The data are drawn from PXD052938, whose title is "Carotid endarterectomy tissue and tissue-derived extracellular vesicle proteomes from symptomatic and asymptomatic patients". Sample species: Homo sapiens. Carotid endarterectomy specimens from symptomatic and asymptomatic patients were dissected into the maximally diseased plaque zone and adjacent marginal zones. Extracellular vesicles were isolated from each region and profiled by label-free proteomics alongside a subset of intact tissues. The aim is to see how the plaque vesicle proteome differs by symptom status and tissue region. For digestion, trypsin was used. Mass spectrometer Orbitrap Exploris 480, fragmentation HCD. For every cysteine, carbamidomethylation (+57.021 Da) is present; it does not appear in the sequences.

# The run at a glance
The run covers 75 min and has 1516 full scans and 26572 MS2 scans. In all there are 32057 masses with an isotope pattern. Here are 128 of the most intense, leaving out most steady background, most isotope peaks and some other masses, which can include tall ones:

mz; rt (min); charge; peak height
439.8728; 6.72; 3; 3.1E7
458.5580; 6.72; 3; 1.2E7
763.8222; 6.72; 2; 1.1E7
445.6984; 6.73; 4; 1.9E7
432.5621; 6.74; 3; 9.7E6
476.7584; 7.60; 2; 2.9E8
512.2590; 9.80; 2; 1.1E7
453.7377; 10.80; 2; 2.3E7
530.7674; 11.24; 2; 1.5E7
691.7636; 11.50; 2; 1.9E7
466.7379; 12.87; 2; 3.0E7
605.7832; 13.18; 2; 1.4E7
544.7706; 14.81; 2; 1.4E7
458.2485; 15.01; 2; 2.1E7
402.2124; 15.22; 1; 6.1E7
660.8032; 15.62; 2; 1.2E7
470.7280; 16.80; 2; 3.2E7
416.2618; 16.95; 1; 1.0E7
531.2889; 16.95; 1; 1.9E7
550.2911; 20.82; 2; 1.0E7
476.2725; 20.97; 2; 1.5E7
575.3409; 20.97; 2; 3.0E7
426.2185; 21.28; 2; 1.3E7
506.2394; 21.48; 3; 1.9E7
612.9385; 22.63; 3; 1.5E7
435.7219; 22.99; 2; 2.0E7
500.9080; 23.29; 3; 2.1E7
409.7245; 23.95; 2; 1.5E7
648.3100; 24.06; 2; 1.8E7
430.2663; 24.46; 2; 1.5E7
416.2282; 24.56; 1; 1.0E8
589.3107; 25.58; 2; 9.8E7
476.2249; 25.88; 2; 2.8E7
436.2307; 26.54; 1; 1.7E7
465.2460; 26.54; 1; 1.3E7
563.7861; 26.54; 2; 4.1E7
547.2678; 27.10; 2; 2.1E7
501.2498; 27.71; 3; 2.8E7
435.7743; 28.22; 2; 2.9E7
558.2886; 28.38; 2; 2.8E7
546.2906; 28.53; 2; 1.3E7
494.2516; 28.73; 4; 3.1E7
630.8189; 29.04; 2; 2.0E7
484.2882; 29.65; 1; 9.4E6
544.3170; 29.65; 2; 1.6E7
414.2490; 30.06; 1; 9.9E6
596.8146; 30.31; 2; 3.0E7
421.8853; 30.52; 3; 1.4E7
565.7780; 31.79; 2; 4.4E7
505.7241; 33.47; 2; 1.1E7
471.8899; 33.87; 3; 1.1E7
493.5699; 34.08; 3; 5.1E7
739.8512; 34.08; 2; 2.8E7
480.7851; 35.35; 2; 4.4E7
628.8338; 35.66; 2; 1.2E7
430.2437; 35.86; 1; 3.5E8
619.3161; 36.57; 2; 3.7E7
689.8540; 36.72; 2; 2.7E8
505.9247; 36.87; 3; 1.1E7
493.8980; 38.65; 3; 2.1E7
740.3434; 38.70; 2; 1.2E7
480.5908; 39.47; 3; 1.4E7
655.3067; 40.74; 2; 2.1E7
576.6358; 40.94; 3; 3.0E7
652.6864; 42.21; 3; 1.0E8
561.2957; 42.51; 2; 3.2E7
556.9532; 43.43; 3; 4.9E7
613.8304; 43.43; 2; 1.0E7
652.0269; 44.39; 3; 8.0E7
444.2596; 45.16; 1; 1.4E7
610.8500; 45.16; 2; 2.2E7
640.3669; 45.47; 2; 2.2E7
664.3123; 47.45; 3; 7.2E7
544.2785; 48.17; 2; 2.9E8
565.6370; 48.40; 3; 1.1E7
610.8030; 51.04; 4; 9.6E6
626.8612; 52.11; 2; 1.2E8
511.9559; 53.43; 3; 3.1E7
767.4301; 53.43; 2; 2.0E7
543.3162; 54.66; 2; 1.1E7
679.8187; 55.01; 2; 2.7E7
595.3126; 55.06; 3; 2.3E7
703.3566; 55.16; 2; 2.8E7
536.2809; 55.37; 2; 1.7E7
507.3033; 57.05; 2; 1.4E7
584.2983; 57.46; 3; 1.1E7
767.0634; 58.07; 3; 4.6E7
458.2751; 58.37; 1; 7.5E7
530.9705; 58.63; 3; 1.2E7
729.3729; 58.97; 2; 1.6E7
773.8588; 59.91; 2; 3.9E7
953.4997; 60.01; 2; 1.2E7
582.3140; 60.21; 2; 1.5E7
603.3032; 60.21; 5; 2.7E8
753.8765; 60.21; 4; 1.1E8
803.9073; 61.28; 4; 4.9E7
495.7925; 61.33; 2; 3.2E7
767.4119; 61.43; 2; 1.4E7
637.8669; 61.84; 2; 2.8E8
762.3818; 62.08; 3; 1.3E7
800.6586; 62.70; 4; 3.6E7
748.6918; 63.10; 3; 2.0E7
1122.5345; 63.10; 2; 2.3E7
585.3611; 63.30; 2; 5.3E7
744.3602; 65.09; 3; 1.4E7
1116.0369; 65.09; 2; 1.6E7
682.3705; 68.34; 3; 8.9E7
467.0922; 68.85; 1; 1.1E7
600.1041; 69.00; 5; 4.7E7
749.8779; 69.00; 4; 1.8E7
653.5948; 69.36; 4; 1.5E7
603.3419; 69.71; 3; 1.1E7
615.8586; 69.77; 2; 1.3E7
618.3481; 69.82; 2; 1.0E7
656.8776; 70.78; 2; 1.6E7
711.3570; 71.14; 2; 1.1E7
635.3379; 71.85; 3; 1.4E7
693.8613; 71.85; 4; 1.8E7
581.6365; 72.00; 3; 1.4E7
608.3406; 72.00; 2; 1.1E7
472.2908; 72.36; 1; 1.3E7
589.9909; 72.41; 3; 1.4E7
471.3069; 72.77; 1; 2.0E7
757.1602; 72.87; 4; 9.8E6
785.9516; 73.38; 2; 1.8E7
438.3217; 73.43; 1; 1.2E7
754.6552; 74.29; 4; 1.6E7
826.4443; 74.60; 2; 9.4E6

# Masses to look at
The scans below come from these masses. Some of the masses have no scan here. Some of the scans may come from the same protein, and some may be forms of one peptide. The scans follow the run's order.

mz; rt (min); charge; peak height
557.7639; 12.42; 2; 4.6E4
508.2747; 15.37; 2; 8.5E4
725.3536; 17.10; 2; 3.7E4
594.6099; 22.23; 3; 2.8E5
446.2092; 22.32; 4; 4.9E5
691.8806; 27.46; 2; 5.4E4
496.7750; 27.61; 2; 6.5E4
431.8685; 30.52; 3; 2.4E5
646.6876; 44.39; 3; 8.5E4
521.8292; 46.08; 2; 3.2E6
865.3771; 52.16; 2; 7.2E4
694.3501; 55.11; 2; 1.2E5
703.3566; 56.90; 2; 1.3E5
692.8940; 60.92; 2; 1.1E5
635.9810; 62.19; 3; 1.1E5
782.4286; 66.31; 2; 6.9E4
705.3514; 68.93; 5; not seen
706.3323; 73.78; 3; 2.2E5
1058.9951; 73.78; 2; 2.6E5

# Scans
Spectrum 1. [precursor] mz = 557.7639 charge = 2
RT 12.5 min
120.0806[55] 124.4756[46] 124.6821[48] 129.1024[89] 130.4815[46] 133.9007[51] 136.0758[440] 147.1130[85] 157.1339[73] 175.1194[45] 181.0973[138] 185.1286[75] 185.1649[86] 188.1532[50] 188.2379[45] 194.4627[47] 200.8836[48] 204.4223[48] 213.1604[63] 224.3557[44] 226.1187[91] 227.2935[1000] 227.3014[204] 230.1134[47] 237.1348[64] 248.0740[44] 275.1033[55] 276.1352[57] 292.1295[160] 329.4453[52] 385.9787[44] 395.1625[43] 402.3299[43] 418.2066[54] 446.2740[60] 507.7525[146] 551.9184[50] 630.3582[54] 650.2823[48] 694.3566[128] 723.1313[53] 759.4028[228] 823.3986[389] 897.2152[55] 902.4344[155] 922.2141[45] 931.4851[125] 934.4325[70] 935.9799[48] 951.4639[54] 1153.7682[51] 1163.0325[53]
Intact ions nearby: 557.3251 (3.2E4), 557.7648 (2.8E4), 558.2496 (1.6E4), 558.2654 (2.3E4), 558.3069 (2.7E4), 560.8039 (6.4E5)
Fragment assignments:
y1 +R	175.1194
y4 +SAI	446.2740
y6 +TM[Oxidation]	694.3566
y7 +E	823.3986
y8 +Q	951.4639
b2 +YQ	292.1295
y6-CH4SO	630.3582
y7-CH4SO	759.4028
y8-NH3	934.4325
b2-NH3	275.1033
imm Y	136.0758
Rank 1: YQETM[Oxidation]SAIR [0.99]
From: Dystrophin (DMD, P11532)

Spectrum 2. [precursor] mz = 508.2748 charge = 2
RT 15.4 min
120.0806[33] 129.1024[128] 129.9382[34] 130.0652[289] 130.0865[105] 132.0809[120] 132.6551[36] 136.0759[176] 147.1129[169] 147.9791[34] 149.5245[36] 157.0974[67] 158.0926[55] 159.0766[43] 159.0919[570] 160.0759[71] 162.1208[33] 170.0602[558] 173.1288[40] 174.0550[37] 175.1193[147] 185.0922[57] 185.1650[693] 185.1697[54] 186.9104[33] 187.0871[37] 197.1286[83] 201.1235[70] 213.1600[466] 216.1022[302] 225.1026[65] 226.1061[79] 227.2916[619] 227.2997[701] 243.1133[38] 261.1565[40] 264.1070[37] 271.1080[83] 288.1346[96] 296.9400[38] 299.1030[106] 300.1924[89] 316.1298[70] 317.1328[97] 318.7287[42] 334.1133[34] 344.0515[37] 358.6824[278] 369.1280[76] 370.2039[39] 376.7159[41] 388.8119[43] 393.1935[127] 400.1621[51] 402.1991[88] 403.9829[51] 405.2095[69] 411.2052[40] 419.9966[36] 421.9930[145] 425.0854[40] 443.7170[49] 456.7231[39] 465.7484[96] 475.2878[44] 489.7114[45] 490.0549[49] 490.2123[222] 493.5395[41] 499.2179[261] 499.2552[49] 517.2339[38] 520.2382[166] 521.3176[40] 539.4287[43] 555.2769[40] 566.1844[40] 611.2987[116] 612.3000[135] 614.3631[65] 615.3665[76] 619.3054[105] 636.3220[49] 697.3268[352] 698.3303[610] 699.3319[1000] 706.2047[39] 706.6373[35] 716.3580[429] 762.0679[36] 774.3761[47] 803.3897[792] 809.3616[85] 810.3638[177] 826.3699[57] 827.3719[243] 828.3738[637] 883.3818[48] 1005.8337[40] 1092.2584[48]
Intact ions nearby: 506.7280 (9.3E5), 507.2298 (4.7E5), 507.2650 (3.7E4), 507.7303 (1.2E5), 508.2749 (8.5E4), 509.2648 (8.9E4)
Fragment assignments:
y1 +K	147.1129
y2 +N	261.1565
y4 +SG	405.2095
y5 +D	520.2382
y6 +V	619.3054
y7 +P	716.3580
y7++	358.6824
y8 +S	803.3897
y8++	402.1991
b2 +VL	213.1600
b3 +S	300.1924
y1-H2O	129.1024
y1-NH3	130.0865
y7-NH3	699.3319
y8-H2O++	393.1935
a2	185.1650
Rank 1: VLSPVDSGNK [0.99]
From: Spectrin beta chain, erythrocytic (SPTB, P11277)

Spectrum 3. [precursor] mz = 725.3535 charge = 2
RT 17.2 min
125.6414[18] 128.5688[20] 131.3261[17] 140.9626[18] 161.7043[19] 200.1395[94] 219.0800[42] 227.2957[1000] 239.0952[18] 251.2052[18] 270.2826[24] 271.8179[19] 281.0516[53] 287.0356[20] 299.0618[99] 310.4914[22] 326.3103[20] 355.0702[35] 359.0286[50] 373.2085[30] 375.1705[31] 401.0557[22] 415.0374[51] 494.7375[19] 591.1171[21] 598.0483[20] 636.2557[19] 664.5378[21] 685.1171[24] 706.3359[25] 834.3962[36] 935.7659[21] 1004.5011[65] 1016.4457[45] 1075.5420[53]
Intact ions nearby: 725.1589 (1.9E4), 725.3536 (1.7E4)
Fragment assignments:
y6	706.3359
y7 +Q	834.3962
y9 +GL	1004.5011
y10 +A	1075.5420
b3 +NIM[Oxidation]	375.1705
a2	200.1395
Rank 1: NIM[Oxidation]AGLQQTNSEK [0.90]
From: Dystrophin (DMD, P11532)

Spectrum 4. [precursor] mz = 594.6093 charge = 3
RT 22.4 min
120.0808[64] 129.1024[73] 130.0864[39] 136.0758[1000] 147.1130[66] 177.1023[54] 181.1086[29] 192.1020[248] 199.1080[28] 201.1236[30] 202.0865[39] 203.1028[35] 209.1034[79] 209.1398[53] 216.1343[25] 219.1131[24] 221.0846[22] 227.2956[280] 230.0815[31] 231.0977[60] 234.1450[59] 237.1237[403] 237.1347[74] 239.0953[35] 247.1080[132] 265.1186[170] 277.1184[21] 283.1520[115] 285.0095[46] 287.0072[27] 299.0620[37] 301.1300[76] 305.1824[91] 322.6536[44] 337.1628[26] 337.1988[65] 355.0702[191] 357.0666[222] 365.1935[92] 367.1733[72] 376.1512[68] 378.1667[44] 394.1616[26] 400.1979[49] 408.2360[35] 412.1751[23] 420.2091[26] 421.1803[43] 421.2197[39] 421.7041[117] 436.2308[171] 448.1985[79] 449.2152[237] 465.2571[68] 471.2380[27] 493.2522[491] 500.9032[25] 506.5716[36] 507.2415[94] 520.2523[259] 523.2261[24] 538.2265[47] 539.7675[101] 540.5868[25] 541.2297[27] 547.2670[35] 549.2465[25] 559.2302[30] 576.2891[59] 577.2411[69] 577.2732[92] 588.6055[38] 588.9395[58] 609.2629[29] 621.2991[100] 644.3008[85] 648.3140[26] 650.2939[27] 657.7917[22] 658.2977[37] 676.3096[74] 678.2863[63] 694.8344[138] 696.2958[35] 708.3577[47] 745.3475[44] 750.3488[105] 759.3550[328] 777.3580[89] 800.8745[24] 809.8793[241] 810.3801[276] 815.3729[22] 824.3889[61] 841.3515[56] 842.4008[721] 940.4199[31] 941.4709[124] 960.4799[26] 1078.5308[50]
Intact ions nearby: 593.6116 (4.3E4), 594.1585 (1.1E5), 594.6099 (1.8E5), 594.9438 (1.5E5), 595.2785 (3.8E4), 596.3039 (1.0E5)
Fragment assignments:
y1 +K	147.1130
y2 +S	234.1450
y3 +A	305.1824
y4 +D	420.2091
y5 +S	507.2415
y6 +H	644.3008
y6++	322.6536
y7 +T	745.3475
y8 +P	842.4008
y8++	421.7041
y9 +V	941.4709
y9++	471.2380
y10 +H	1078.5308
y10++	539.7675
y11++ +Y	621.2991
y12++ +F	694.8344
y13++ +E	759.3550
y13+++	506.5716
y14++ +T	809.8793
b2 +YT	265.1186
b3 +E	394.1616
b4 +F	541.2297
b6 +YH	841.3515
b6++	421.1803
b7 +V	940.4199
y1-H2O	129.1024
y1-NH3	130.0864
y2-H2O	216.1343
y8-H2O	824.3889
y13-H2O++	750.3488
y14-H2O++	800.8745
b2-H2O	247.1080
b3-H2O	376.1512
b6-H2O++	412.1751
a2	237.1237
p-H2O+++	588.6055
p-NH3+++	588.9395
PT internal	199.1080
TE-CO internal	203.1028
HV-CO internal	209.1398
TE internal	231.0977
HV internal	237.1347
EF internal	277.1184
YH internal	301.1300
TEF internal	378.1667
YHV internal	400.1979
FYH internal	448.1985
PTHSD internal	538.2265
FYHV internal	547.2670
EFYH internal	577.2411
PTHSDA internal	609.2629
imm F	120.0808
imm Y	136.0758
y14++ 13C	810.3801
Rank 1: YTEFYHVPTHSDASK [0.99]
From: PDZ and LIM domain protein 5 (PDLIM5, Q96HC4)

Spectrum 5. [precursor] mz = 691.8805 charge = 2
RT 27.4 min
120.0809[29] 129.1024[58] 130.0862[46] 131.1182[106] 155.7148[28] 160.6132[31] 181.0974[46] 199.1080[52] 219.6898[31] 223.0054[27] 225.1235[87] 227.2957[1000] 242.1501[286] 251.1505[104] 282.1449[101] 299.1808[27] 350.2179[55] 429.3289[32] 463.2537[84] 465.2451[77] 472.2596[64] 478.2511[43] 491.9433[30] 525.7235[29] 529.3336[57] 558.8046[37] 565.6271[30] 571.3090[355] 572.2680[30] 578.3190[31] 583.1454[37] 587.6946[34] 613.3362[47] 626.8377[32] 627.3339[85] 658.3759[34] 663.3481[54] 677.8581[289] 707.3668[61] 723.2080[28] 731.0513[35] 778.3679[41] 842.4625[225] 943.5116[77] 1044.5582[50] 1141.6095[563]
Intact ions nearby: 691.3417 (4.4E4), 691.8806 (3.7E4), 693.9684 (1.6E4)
Fragment assignments:
y5	529.3336
y6 +E	658.3759
y8 +PS	842.4625
y9 +T	943.5116
y9++	472.2596
y10 +T	1044.5582
y11 +P	1141.6095
y11++	571.3090
b2 +IQ	242.1501
y1-H2O	129.1024
y1-NH3	130.0862
y9-H2O++	463.2537
b2-NH3	225.1235
b7-H2O	707.3668
PT-H2O internal	181.0974
PT internal	199.1080
Rank 1: IQPTTPSEPTAIK [0.99]
From: Dystrophin (DMD, P11532)

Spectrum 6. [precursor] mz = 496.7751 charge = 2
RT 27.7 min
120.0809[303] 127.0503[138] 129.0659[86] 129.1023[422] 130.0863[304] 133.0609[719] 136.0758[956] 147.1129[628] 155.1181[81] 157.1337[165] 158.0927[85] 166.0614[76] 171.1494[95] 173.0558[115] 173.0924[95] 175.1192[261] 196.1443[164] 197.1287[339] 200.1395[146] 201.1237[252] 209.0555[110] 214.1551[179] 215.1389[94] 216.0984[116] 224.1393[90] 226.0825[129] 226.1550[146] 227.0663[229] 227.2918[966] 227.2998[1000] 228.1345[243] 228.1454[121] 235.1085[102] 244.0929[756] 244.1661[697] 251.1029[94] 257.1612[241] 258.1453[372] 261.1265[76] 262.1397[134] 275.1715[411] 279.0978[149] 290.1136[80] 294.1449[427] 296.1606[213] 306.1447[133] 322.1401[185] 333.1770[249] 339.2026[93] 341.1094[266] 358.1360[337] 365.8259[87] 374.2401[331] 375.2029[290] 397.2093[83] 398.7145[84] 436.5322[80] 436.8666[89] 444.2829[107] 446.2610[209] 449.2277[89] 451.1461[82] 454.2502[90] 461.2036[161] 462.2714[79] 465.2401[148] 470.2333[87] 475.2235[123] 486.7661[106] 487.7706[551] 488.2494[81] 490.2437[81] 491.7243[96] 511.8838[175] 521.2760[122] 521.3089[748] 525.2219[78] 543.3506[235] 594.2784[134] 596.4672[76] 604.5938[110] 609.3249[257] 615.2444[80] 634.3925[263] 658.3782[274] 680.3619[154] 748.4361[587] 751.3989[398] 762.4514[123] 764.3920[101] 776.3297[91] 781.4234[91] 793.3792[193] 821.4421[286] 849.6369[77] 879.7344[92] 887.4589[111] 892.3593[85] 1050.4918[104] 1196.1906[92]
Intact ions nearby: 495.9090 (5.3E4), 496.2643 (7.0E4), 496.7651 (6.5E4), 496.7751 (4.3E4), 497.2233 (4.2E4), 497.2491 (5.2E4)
Fragment assignments:
y1 +K	147.1129
y2 +D	262.1397
y3 +A	333.1770
y4 +I	446.2610
y5 +Y	609.3249
y6 +A	680.3619
y7 +A	751.3989
y1-H2O	129.1023
y1-NH3	130.0863
b2-H2O	224.1393
b3-NH3	296.1606
a2	214.1551
p-H2O++	487.7706
imm Y	136.0758
Rank 1: QLAAYIADK [0.99]
From: Dystrophin (DMD, P11532)
Probably mixed in: DQNIFVQK (2+, m/z 496.26): b2 244.0929, y2 275.1715, b3 358.1360, y3 374.2401, y4 521.3089, y5 634.3925, y6 748.4361

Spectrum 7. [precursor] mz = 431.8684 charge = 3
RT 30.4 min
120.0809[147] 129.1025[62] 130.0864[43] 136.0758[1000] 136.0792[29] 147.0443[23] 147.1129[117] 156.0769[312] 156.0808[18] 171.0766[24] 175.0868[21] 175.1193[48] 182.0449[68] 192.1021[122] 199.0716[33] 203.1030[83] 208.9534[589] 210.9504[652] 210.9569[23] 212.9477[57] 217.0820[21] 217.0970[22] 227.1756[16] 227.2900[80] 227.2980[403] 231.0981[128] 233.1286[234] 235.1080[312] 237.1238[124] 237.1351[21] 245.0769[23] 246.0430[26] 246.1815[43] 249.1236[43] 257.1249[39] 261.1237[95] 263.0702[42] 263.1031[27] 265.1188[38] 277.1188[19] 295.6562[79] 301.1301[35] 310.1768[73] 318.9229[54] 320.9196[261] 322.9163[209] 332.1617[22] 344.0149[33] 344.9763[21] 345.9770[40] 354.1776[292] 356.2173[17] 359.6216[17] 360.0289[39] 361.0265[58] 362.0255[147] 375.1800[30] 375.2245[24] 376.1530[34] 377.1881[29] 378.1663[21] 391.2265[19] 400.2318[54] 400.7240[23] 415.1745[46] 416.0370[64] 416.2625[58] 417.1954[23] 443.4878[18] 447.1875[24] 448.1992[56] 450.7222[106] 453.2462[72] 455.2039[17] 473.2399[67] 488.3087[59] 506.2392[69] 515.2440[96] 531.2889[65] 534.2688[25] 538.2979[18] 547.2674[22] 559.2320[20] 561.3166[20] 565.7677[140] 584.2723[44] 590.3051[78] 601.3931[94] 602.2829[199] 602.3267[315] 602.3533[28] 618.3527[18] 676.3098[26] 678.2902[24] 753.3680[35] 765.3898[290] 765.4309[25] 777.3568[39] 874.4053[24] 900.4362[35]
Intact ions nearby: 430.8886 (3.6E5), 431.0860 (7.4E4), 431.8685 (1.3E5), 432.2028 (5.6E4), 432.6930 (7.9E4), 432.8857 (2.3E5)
Relative to scan 4, the neutral mass is about 488.22 Da lighter. The peaks in common include scan 4's b2. Shifted by that mass: scan 4's y6 to 156.0769 (y1 here), y7 to 257.1249 (y2 here), y8 to 354.1776 (y3 here), y9 to 453.2462 (y4 here), y10 to 590.3051 (y5 here).
Fragment assignments:
y1 +H	156.0769
y2 +T	257.1249
y3 +P	354.1776
y4 +V	453.2462
y5 +H	590.3051
y5++	295.6562
y6 +Y	753.3680
y6++	377.1881
y7 +F	900.4362
y7++	450.7222
y8++ +E	515.2440
y9++ +T	565.7677
b2 +YT	265.1188
y8-H2O++	506.2392
b3-H2O	376.1530
a2	237.1238
TEF internal	378.1663
FYH internal	448.1992
FYHV internal	547.2674
imm F	120.0809
imm Y	136.0758
Rank 1: YTEFYHVPTH [0.99]
From: PDZ and LIM domain protein 5 (PDLIM5, Q96HC4)

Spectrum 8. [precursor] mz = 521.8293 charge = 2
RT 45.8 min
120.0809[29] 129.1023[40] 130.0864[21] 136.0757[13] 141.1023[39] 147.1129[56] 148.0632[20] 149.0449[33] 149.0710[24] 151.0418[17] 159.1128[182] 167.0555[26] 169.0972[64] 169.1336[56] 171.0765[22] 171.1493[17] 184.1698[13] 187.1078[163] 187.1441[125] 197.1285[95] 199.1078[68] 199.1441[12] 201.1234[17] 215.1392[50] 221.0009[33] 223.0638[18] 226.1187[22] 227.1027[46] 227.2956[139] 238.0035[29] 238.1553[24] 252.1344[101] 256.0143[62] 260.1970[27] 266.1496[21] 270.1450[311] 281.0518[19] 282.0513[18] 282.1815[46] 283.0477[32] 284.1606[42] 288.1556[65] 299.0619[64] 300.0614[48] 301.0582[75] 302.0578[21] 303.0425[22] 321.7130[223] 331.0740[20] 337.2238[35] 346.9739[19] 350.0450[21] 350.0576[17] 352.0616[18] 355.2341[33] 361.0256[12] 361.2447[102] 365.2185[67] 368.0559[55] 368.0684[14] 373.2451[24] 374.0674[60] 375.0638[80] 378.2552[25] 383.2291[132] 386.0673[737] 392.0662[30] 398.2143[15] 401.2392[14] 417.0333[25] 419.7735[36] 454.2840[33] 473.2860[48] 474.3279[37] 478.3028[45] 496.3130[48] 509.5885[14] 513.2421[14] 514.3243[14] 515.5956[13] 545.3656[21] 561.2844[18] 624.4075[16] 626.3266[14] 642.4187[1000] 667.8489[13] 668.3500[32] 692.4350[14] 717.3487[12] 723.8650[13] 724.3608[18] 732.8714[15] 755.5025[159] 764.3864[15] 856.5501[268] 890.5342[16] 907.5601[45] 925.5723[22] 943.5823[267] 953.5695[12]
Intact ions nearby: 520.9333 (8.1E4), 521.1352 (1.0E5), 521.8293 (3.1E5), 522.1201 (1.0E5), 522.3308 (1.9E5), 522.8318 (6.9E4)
Fragment assignments:
y1 +K	147.1129
y2 +L	260.1970
y3 +T	361.2447
y4 +I	474.3279
y5 +A	545.3656
y6 +P	642.4187
y6++	321.7130
y7 +L	755.5025
y7++	378.2552
y8 +T	856.5501
y9 +S	943.5823
b2 +VS	187.1078
b3 +T	288.1556
b4 +L	401.2392
y1-H2O	129.1023
y1-NH3	130.0864
y6-H2O	624.4075
y8-H2O++	419.7735
y9-H2O	925.5723
b2-H2O	169.0972
b3-H2O	270.1450
b4-H2O	383.2291
a2	159.1128
a4	373.2451
TL-CO internal	187.1441
TL-H2O internal	197.1285
TL internal	215.1392
LPA internal	282.1815
PAITL internal	496.3130
Rank 1: VSTLPAITLK [0.99]
From: Cathepsin D (CTSD, P07339)

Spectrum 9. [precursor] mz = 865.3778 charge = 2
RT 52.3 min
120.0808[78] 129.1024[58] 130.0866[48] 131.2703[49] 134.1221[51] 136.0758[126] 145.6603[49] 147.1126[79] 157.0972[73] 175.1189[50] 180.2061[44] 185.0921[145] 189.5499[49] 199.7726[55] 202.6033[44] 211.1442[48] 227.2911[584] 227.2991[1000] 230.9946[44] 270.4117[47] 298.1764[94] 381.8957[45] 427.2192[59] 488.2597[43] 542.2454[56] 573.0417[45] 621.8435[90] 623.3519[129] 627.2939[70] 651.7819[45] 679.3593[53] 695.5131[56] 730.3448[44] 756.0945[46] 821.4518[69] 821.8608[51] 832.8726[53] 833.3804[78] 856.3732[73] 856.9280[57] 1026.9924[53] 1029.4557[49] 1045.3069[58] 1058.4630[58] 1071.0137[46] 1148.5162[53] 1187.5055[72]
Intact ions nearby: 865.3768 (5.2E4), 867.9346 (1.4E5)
Fragment assignments:
y1 +K	147.1126
y4 +WM[Oxidation]F	627.2939
y8	1058.4630
y9 +E	1187.5055
b2 +SP	185.0921
b3 +L	298.1764
b4 +E	427.2192
b5 +D	542.2454
y1-H2O	129.1024
y1-NH3	130.0866
a2	157.0972
p-CH4SO++	832.8726
imm F	120.0808
p-CH4SO++ 13C	833.3804
Rank 1: SPLEDETDNTWM[Oxidation]FK at M+1 [0.80]; else SPLEDETDNTW[Oxidation]MFK at M+1 [0.20]
From: Uncharacterized protein KIAA1671 (KIAA1671, Q9BY89)

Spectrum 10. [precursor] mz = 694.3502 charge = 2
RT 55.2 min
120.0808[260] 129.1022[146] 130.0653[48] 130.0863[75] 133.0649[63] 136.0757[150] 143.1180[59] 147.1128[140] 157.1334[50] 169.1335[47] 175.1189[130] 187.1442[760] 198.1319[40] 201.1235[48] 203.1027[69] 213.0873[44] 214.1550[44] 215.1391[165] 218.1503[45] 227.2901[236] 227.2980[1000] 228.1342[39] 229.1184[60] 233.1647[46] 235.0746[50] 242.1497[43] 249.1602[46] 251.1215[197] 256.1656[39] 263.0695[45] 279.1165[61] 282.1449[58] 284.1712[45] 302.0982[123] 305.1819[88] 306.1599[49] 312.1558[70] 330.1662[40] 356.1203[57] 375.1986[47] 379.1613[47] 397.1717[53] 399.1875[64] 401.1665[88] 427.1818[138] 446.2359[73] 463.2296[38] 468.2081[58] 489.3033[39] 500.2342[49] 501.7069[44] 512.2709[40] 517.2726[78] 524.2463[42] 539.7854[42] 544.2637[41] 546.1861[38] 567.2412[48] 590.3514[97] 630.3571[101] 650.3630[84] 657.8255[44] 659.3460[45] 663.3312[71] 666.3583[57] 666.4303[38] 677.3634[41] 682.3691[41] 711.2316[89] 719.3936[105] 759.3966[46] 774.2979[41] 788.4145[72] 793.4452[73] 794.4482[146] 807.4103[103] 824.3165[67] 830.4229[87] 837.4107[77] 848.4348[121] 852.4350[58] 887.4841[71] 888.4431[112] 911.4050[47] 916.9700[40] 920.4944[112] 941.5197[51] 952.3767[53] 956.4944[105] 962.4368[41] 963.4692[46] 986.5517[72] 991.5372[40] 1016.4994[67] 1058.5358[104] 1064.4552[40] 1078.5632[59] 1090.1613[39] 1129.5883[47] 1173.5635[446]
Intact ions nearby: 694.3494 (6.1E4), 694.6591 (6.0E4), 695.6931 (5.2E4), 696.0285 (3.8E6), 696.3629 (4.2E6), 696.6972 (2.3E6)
Fragment assignments:
y1 +K	147.1128
y2 +A	218.1503
y3 +S	305.1819
y5 +LA	489.3033
y6 +T	590.3514
y7 +E	719.3936
y8 +E	848.4348
y10 +D[Dehydrated]L	1058.5358
y11 +D	1173.5635
b2 +TI	215.1391
b3 +D	330.1662
b4 +D[Dehydrated]	427.1818
y1-H2O	129.1022
y1-NH3	130.0863
y2-NH3	201.1235
y8-H2O	830.4229
b3-H2O	312.1558
a2	187.1442
a4	399.1875
Rank 1: TIDD[Dehydrated]LEETLASAK [0.85]
From: Isoform 2 of Tropomyosin beta chain (TPM2, P07951-2) (or a close relative)

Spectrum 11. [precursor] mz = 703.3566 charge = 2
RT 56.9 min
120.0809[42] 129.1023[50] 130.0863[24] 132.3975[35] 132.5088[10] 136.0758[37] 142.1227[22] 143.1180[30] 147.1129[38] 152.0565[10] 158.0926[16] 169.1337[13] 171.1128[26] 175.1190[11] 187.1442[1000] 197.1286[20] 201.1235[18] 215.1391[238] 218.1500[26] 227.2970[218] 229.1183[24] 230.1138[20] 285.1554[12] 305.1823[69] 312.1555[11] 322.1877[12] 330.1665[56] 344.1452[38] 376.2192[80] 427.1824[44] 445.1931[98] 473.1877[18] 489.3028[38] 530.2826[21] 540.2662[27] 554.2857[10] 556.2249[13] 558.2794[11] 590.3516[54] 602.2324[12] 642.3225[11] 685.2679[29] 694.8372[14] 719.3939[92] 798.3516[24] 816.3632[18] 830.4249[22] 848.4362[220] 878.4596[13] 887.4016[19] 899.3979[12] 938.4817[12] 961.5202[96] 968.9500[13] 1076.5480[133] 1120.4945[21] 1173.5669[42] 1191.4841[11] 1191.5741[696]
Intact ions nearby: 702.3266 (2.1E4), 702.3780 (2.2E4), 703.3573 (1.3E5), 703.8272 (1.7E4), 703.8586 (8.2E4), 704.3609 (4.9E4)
Relative to scan 10, this peptide measures about 18.01 Da heavier. Recurring here: that scan's b3, y1, y2, y3, y5, y6, y7 and y8. Moved by the same mass: that scan's b4 to 445.1931, y10 to 1076.5480, y11 to 1191.5741.
Fragment assignments:
y1 +K	147.1129
y2 +A	218.1500
y3 +S	305.1823
y4 +A	376.2192
y5 +L	489.3028
y6 +T	590.3516
y7 +E	719.3939
y8 +E	848.4362
y9 +L	961.5202
y10 +D	1076.5480
y11 +D	1191.5741
b2 +TI	215.1391
b3 +D	330.1665
b4 +D	445.1931
b5 +L	558.2794
b7 +EE	816.3632
y1-H2O	129.1023
y1-NH3	130.0863
y2-NH3	201.1235
y8-H2O	830.4249
y11-H2O	1173.5669
b2-H2O	197.1286
b3-H2O	312.1555
b4-H2O	427.1824
b5-H2O	540.2662
b7-H2O	798.3516
b8-H2O	899.3979
a2	187.1442
a5	530.2826
p-NH3++	694.8372
ID internal	229.1183
ASA internal	230.1138
IDD internal	344.1452
DDLE internal	473.1877
Rank 1: TIDDLEETLASAK [0.99]
From: Isoform 2 of Tropomyosin beta chain (TPM2, P07951-2) (or a close relative)

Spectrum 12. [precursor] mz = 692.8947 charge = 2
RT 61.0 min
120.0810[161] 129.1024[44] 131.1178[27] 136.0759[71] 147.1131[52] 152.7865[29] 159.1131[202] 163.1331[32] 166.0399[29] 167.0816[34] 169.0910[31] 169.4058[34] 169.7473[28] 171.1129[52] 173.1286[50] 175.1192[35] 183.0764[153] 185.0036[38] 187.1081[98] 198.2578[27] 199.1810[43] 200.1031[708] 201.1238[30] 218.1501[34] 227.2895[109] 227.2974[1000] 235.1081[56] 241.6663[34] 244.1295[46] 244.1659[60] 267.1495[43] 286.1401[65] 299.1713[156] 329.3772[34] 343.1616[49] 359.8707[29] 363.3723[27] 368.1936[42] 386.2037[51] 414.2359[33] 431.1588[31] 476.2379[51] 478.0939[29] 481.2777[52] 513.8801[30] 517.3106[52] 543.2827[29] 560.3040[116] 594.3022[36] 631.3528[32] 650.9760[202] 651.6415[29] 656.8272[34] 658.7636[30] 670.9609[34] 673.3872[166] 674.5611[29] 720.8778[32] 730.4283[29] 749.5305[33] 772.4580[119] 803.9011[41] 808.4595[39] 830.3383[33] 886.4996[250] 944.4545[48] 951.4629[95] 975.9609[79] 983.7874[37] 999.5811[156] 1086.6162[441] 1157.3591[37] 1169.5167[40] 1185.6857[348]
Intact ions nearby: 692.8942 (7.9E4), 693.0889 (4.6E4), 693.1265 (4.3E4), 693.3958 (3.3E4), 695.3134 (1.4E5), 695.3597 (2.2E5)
Fragment assignments:
y1 +K	147.1131
y2 +A	218.1501
y5 +NDL	560.3040
y6 +L	673.3872
y7 +V	772.4580
y8 +N	886.4996
y9 +L	999.5811
y10 +S	1086.6162
y11 +V	1185.6857
b2 +AQ	200.1031
b3 +V	299.1713
b4 +S	386.2037
y1-H2O	129.1024
y2-NH3	201.1238
y5-NH3	543.2827
b2-NH3	183.0764
b4-H2O	368.1936
b5-H2O	481.2777
b8-NH3	808.4595
VS-CO internal	159.1131
VS internal	187.1081
LND internal	343.1616
VSLN internal	414.2359
Rank 1: AQVSLNVLNDLAK [0.99]
From: Utrophin (UTRN, P46939)

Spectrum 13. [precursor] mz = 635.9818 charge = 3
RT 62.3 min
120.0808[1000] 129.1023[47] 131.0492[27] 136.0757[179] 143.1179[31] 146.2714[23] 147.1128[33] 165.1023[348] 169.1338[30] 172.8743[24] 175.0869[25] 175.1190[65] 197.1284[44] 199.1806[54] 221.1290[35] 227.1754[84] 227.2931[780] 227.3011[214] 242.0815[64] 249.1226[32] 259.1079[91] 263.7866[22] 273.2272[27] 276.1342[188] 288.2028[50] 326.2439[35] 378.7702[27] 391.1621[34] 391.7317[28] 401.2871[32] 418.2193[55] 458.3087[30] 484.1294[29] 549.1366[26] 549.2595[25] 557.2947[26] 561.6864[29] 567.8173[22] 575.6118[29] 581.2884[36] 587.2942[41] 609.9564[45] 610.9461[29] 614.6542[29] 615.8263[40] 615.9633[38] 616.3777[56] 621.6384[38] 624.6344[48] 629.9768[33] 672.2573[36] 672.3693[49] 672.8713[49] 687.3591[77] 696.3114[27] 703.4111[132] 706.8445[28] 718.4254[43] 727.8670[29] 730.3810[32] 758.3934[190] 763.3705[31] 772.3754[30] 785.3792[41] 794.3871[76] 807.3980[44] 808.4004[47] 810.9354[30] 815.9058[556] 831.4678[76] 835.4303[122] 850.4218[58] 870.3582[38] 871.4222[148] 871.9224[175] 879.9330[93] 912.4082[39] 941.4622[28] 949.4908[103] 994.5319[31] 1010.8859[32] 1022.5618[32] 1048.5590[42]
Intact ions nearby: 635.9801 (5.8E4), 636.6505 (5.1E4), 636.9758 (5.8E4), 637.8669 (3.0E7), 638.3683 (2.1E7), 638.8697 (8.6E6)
Fragment assignments: no assignments
Rank 1: unassigned

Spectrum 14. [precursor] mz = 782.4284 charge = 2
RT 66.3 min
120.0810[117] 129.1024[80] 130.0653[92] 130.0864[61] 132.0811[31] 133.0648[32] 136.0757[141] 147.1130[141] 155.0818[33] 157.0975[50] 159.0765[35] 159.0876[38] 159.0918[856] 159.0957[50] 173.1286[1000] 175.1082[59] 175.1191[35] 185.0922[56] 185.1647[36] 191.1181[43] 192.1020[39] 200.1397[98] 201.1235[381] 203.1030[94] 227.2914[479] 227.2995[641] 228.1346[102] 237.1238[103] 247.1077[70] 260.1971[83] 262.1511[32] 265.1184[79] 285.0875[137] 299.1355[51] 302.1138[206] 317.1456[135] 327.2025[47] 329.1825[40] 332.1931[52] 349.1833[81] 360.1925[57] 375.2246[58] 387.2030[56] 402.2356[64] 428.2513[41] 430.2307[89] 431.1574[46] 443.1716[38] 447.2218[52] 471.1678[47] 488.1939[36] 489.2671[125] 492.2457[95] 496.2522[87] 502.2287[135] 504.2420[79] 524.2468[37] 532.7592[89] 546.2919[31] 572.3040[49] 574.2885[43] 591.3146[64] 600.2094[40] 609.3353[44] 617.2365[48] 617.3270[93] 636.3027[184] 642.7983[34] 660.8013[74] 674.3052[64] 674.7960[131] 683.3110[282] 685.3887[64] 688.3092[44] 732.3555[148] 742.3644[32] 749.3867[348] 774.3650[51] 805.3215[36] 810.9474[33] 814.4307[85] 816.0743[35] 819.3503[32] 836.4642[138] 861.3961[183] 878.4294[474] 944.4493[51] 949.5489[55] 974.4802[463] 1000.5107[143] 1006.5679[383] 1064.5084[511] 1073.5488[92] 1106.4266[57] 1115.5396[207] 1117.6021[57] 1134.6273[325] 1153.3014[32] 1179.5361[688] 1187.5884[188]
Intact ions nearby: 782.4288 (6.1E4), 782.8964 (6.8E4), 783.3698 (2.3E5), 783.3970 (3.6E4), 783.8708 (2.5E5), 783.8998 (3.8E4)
Fragment assignments:
y1 +R	175.1191
y2 +S	262.1511
y3 +S	349.1833
y4 +F	496.2522
y5 +L	609.3353
y7 +NL	836.4642
y8 +I	949.5489
y9 +G	1006.5679
y10 +Q	1134.6273
b2 +TT	203.1030
b3 +N	317.1456
b4 +I	430.2307
y10-NH3	1117.6021
b2-H2O	185.0922
b3-H2O	299.1355
a2	175.1082
a4	402.2356
imm F	120.0810
Rank 1: TTNIQGINLLFSSR [0.90]
From: Complement C4-B (C4B, P0C0L5) (or a close relative)
Probably mixed in: YTLNVLEDLGDGQK (2+, m/z 782.90): y1 147.1130, b2 265.1184, y3 332.1931, y4 447.2218, b4 492.2457, y5 504.2420, b5 591.3146, y6 617.3270, y7 732.3555, y8 861.3961, y9 974.4802, y10 1073.5488, y11 1187.5884

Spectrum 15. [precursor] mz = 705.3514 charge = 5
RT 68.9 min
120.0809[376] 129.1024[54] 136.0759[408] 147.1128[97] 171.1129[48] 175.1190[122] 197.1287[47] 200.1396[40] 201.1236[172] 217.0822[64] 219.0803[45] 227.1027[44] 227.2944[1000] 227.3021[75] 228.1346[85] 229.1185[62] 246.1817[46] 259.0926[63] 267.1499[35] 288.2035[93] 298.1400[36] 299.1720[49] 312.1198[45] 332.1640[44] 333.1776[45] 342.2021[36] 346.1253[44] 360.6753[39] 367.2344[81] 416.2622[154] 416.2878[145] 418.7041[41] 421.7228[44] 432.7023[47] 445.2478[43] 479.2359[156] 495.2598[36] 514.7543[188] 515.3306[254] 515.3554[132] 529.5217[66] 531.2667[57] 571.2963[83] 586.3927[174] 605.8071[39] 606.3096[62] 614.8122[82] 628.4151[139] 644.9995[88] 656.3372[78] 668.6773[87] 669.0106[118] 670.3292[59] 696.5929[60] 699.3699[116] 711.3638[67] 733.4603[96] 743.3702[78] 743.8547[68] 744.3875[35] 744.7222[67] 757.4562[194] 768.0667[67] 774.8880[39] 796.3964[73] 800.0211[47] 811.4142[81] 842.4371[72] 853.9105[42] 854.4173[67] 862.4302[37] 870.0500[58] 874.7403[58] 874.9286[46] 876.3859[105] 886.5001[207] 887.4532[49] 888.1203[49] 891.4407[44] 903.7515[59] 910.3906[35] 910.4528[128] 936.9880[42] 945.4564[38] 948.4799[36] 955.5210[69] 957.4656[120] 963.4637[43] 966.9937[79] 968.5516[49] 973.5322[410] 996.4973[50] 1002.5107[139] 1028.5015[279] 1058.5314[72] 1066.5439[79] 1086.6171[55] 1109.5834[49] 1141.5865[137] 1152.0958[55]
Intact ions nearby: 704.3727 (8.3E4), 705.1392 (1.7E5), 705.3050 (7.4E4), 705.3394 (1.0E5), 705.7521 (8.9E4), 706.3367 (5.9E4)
Fragment assignments:
y1 +R	175.1190
y2 +L	288.2035
y7	862.4302
y13++	796.3964
y13+++	531.2667
y14++ +D	853.9105
y15++ +I	910.4528
y16++ +L	966.9937
y16+++	644.9995
y17++ +A	1002.5107
y17+++	668.6773
y18++ +Q	1066.5439
y18+++	711.3638
y19+++ +V	744.3875
y20+++ +A	768.0667
b2 +M[Oxidation]A	219.0803
b3 +L	332.1640
b4 +I	445.2478
b9	963.4637
b9-H2O	945.4564
y17+++ 13C	669.0106
y19+++ 13C	744.7222
y14++ 13C	854.4173
Rank 1: M[Oxidation]ALIQM[Oxidation]GSVEEAVQALIDLHNHDLGENHHLR [0.90]
From: Polypyrimidine tract-binding protein 1 (PTBP1, P26599)
Probably mixed in: RQLEESVDALSEELVQLR (3+, m/z 705.38): y3 416.2622, y4 515.3306, y5 628.4151, b5 656.3372, b6 743.3702, y6 757.4562, b7 842.4371, y7 886.5001, b8 957.4656, y8 973.5322, b9 1028.5015, y9 1086.6171, b10 1141.5865

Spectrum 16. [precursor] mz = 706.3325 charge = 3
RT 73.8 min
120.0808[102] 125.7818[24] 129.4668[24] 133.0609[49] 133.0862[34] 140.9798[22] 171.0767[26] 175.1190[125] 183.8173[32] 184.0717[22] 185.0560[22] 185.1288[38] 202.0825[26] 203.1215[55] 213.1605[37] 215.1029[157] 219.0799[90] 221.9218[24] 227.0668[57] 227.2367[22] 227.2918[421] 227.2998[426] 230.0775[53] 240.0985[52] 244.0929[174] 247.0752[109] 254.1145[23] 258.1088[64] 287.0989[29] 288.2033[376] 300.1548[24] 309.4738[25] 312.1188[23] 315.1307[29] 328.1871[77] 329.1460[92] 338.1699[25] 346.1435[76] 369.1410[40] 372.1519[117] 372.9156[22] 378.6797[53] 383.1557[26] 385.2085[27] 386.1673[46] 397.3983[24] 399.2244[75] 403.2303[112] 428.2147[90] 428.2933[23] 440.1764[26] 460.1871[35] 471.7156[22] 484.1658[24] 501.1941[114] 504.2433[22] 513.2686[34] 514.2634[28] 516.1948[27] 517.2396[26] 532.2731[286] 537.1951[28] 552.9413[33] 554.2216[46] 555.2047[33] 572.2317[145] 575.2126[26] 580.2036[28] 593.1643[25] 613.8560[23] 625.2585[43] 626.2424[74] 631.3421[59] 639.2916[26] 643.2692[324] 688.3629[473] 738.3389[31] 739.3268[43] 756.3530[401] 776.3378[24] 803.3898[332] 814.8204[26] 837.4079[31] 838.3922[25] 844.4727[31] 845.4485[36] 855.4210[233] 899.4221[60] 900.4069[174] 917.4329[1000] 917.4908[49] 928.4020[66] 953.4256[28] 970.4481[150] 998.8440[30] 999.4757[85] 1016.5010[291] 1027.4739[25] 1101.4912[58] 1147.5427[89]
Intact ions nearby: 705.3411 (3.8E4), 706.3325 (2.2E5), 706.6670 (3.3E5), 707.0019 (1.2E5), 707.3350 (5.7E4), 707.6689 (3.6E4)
Fragment assignments:
y1 +R	175.1190
y2 +L	288.2033
y3 +D	403.2303
y4 +E	532.2731
y5 +V	631.3421
y6 +G	688.3629
y7 +D	803.3898
y8 +N	917.4329
y9 +V	1016.5010
y10 +M	1147.5427
b2 +DQ	244.0929
b3 +Q	372.1519
b4 +E	501.1941
b5 +A	572.2317
b6 +A	643.2692
b7 +L	756.3530
b8 +V	855.4210
b9 +D	970.4481
b10 +M	1101.4912
y4-H2O	514.2634
y8-H2O	899.4221
y8-NH3	900.4069
y9-NH3	999.4757
b2-NH3	227.0668
b4-NH3	484.1658
b5-H2O	554.2216
b5-NH3	555.2047
b6-H2O	625.2585
b6-NH3	626.2424
b7-H2O	738.3389
b7-NH3	739.3268
b8-H2O	837.4079
b8-NH3	838.3922
b9-NH3	953.4256
AL internal	185.1288
ND-CO internal	202.0825
LV internal	213.1605
VD internal	215.1029
DM-CO internal	219.0799
ND internal	230.0775
QE-H2O internal	240.0985
DM internal	247.0752
QE internal	258.1088
NDG internal	287.0989
LVD internal	328.1871
QEA internal	329.1460
VDM internal	346.1435
EAAL internal	385.2085
QQE internal	386.1673
ALVD internal	399.2244
DMVN internal	460.1871
Rank 1: DQQEAALVDMVNDGVEDLR [0.99]
From: Glutathione S-transferase P (GSTP1, P09211)

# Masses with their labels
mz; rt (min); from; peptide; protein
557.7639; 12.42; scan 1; YQETM[Oxidation]SAIR; DMD
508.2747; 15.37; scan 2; VLSPVDSGNK; SPTB
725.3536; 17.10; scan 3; NIM[Oxidation]AGLQQTNSEK; DMD
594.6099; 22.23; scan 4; YTEFYHVPTHSDASK; PDLIM5
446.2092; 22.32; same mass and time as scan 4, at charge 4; YTEFYHVPTHSDASK; PDLIM5
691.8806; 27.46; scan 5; IQPTTPSEPTAIK; DMD
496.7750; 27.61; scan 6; QLAAYIADK; DMD
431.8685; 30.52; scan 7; YTEFYHVPTH; PDLIM5
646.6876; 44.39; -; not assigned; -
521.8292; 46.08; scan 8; VSTLPAITLK; CTSD
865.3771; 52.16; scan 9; SPLEDETDNTWM[Oxidation]FK at M+1 (site uncertain); KIAA1671
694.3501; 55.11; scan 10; TIDD[Dehydrated]LEETLASAK; TPM2 (or a close relative)
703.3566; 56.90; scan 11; TIDDLEETLASAK; TPM2 (or a close relative)
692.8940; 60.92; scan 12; AQVSLNVLNDLAK; UTRN
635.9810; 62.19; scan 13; not assigned; -
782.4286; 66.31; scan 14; TTNIQGINLLFSSR; C4B (or a close relative)
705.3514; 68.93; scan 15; M[Oxidation]ALIQM[Oxidation]GSVEEAVQALIDLHNHDLGENHHLR; PTBP1
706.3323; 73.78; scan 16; DQQEAALVDMVNDGVEDLR; GSTP1
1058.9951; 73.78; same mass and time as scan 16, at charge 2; DQQEAALVDMVNDGVEDLR; GSTP1

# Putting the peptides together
- Scans 1, 3, 5 and 6: 4 peptides of Dystrophin (DMD, P11532). These scans cover residues 126-138, 855-867, 944-952 and 1392-1400 of its 3685 residues.
- Scans 4 and 7: 2 peptides of PDZ and LIM domain protein 5 (PDLIM5, Q96HC4). These scans cover residues 247-261 of its 596 residues.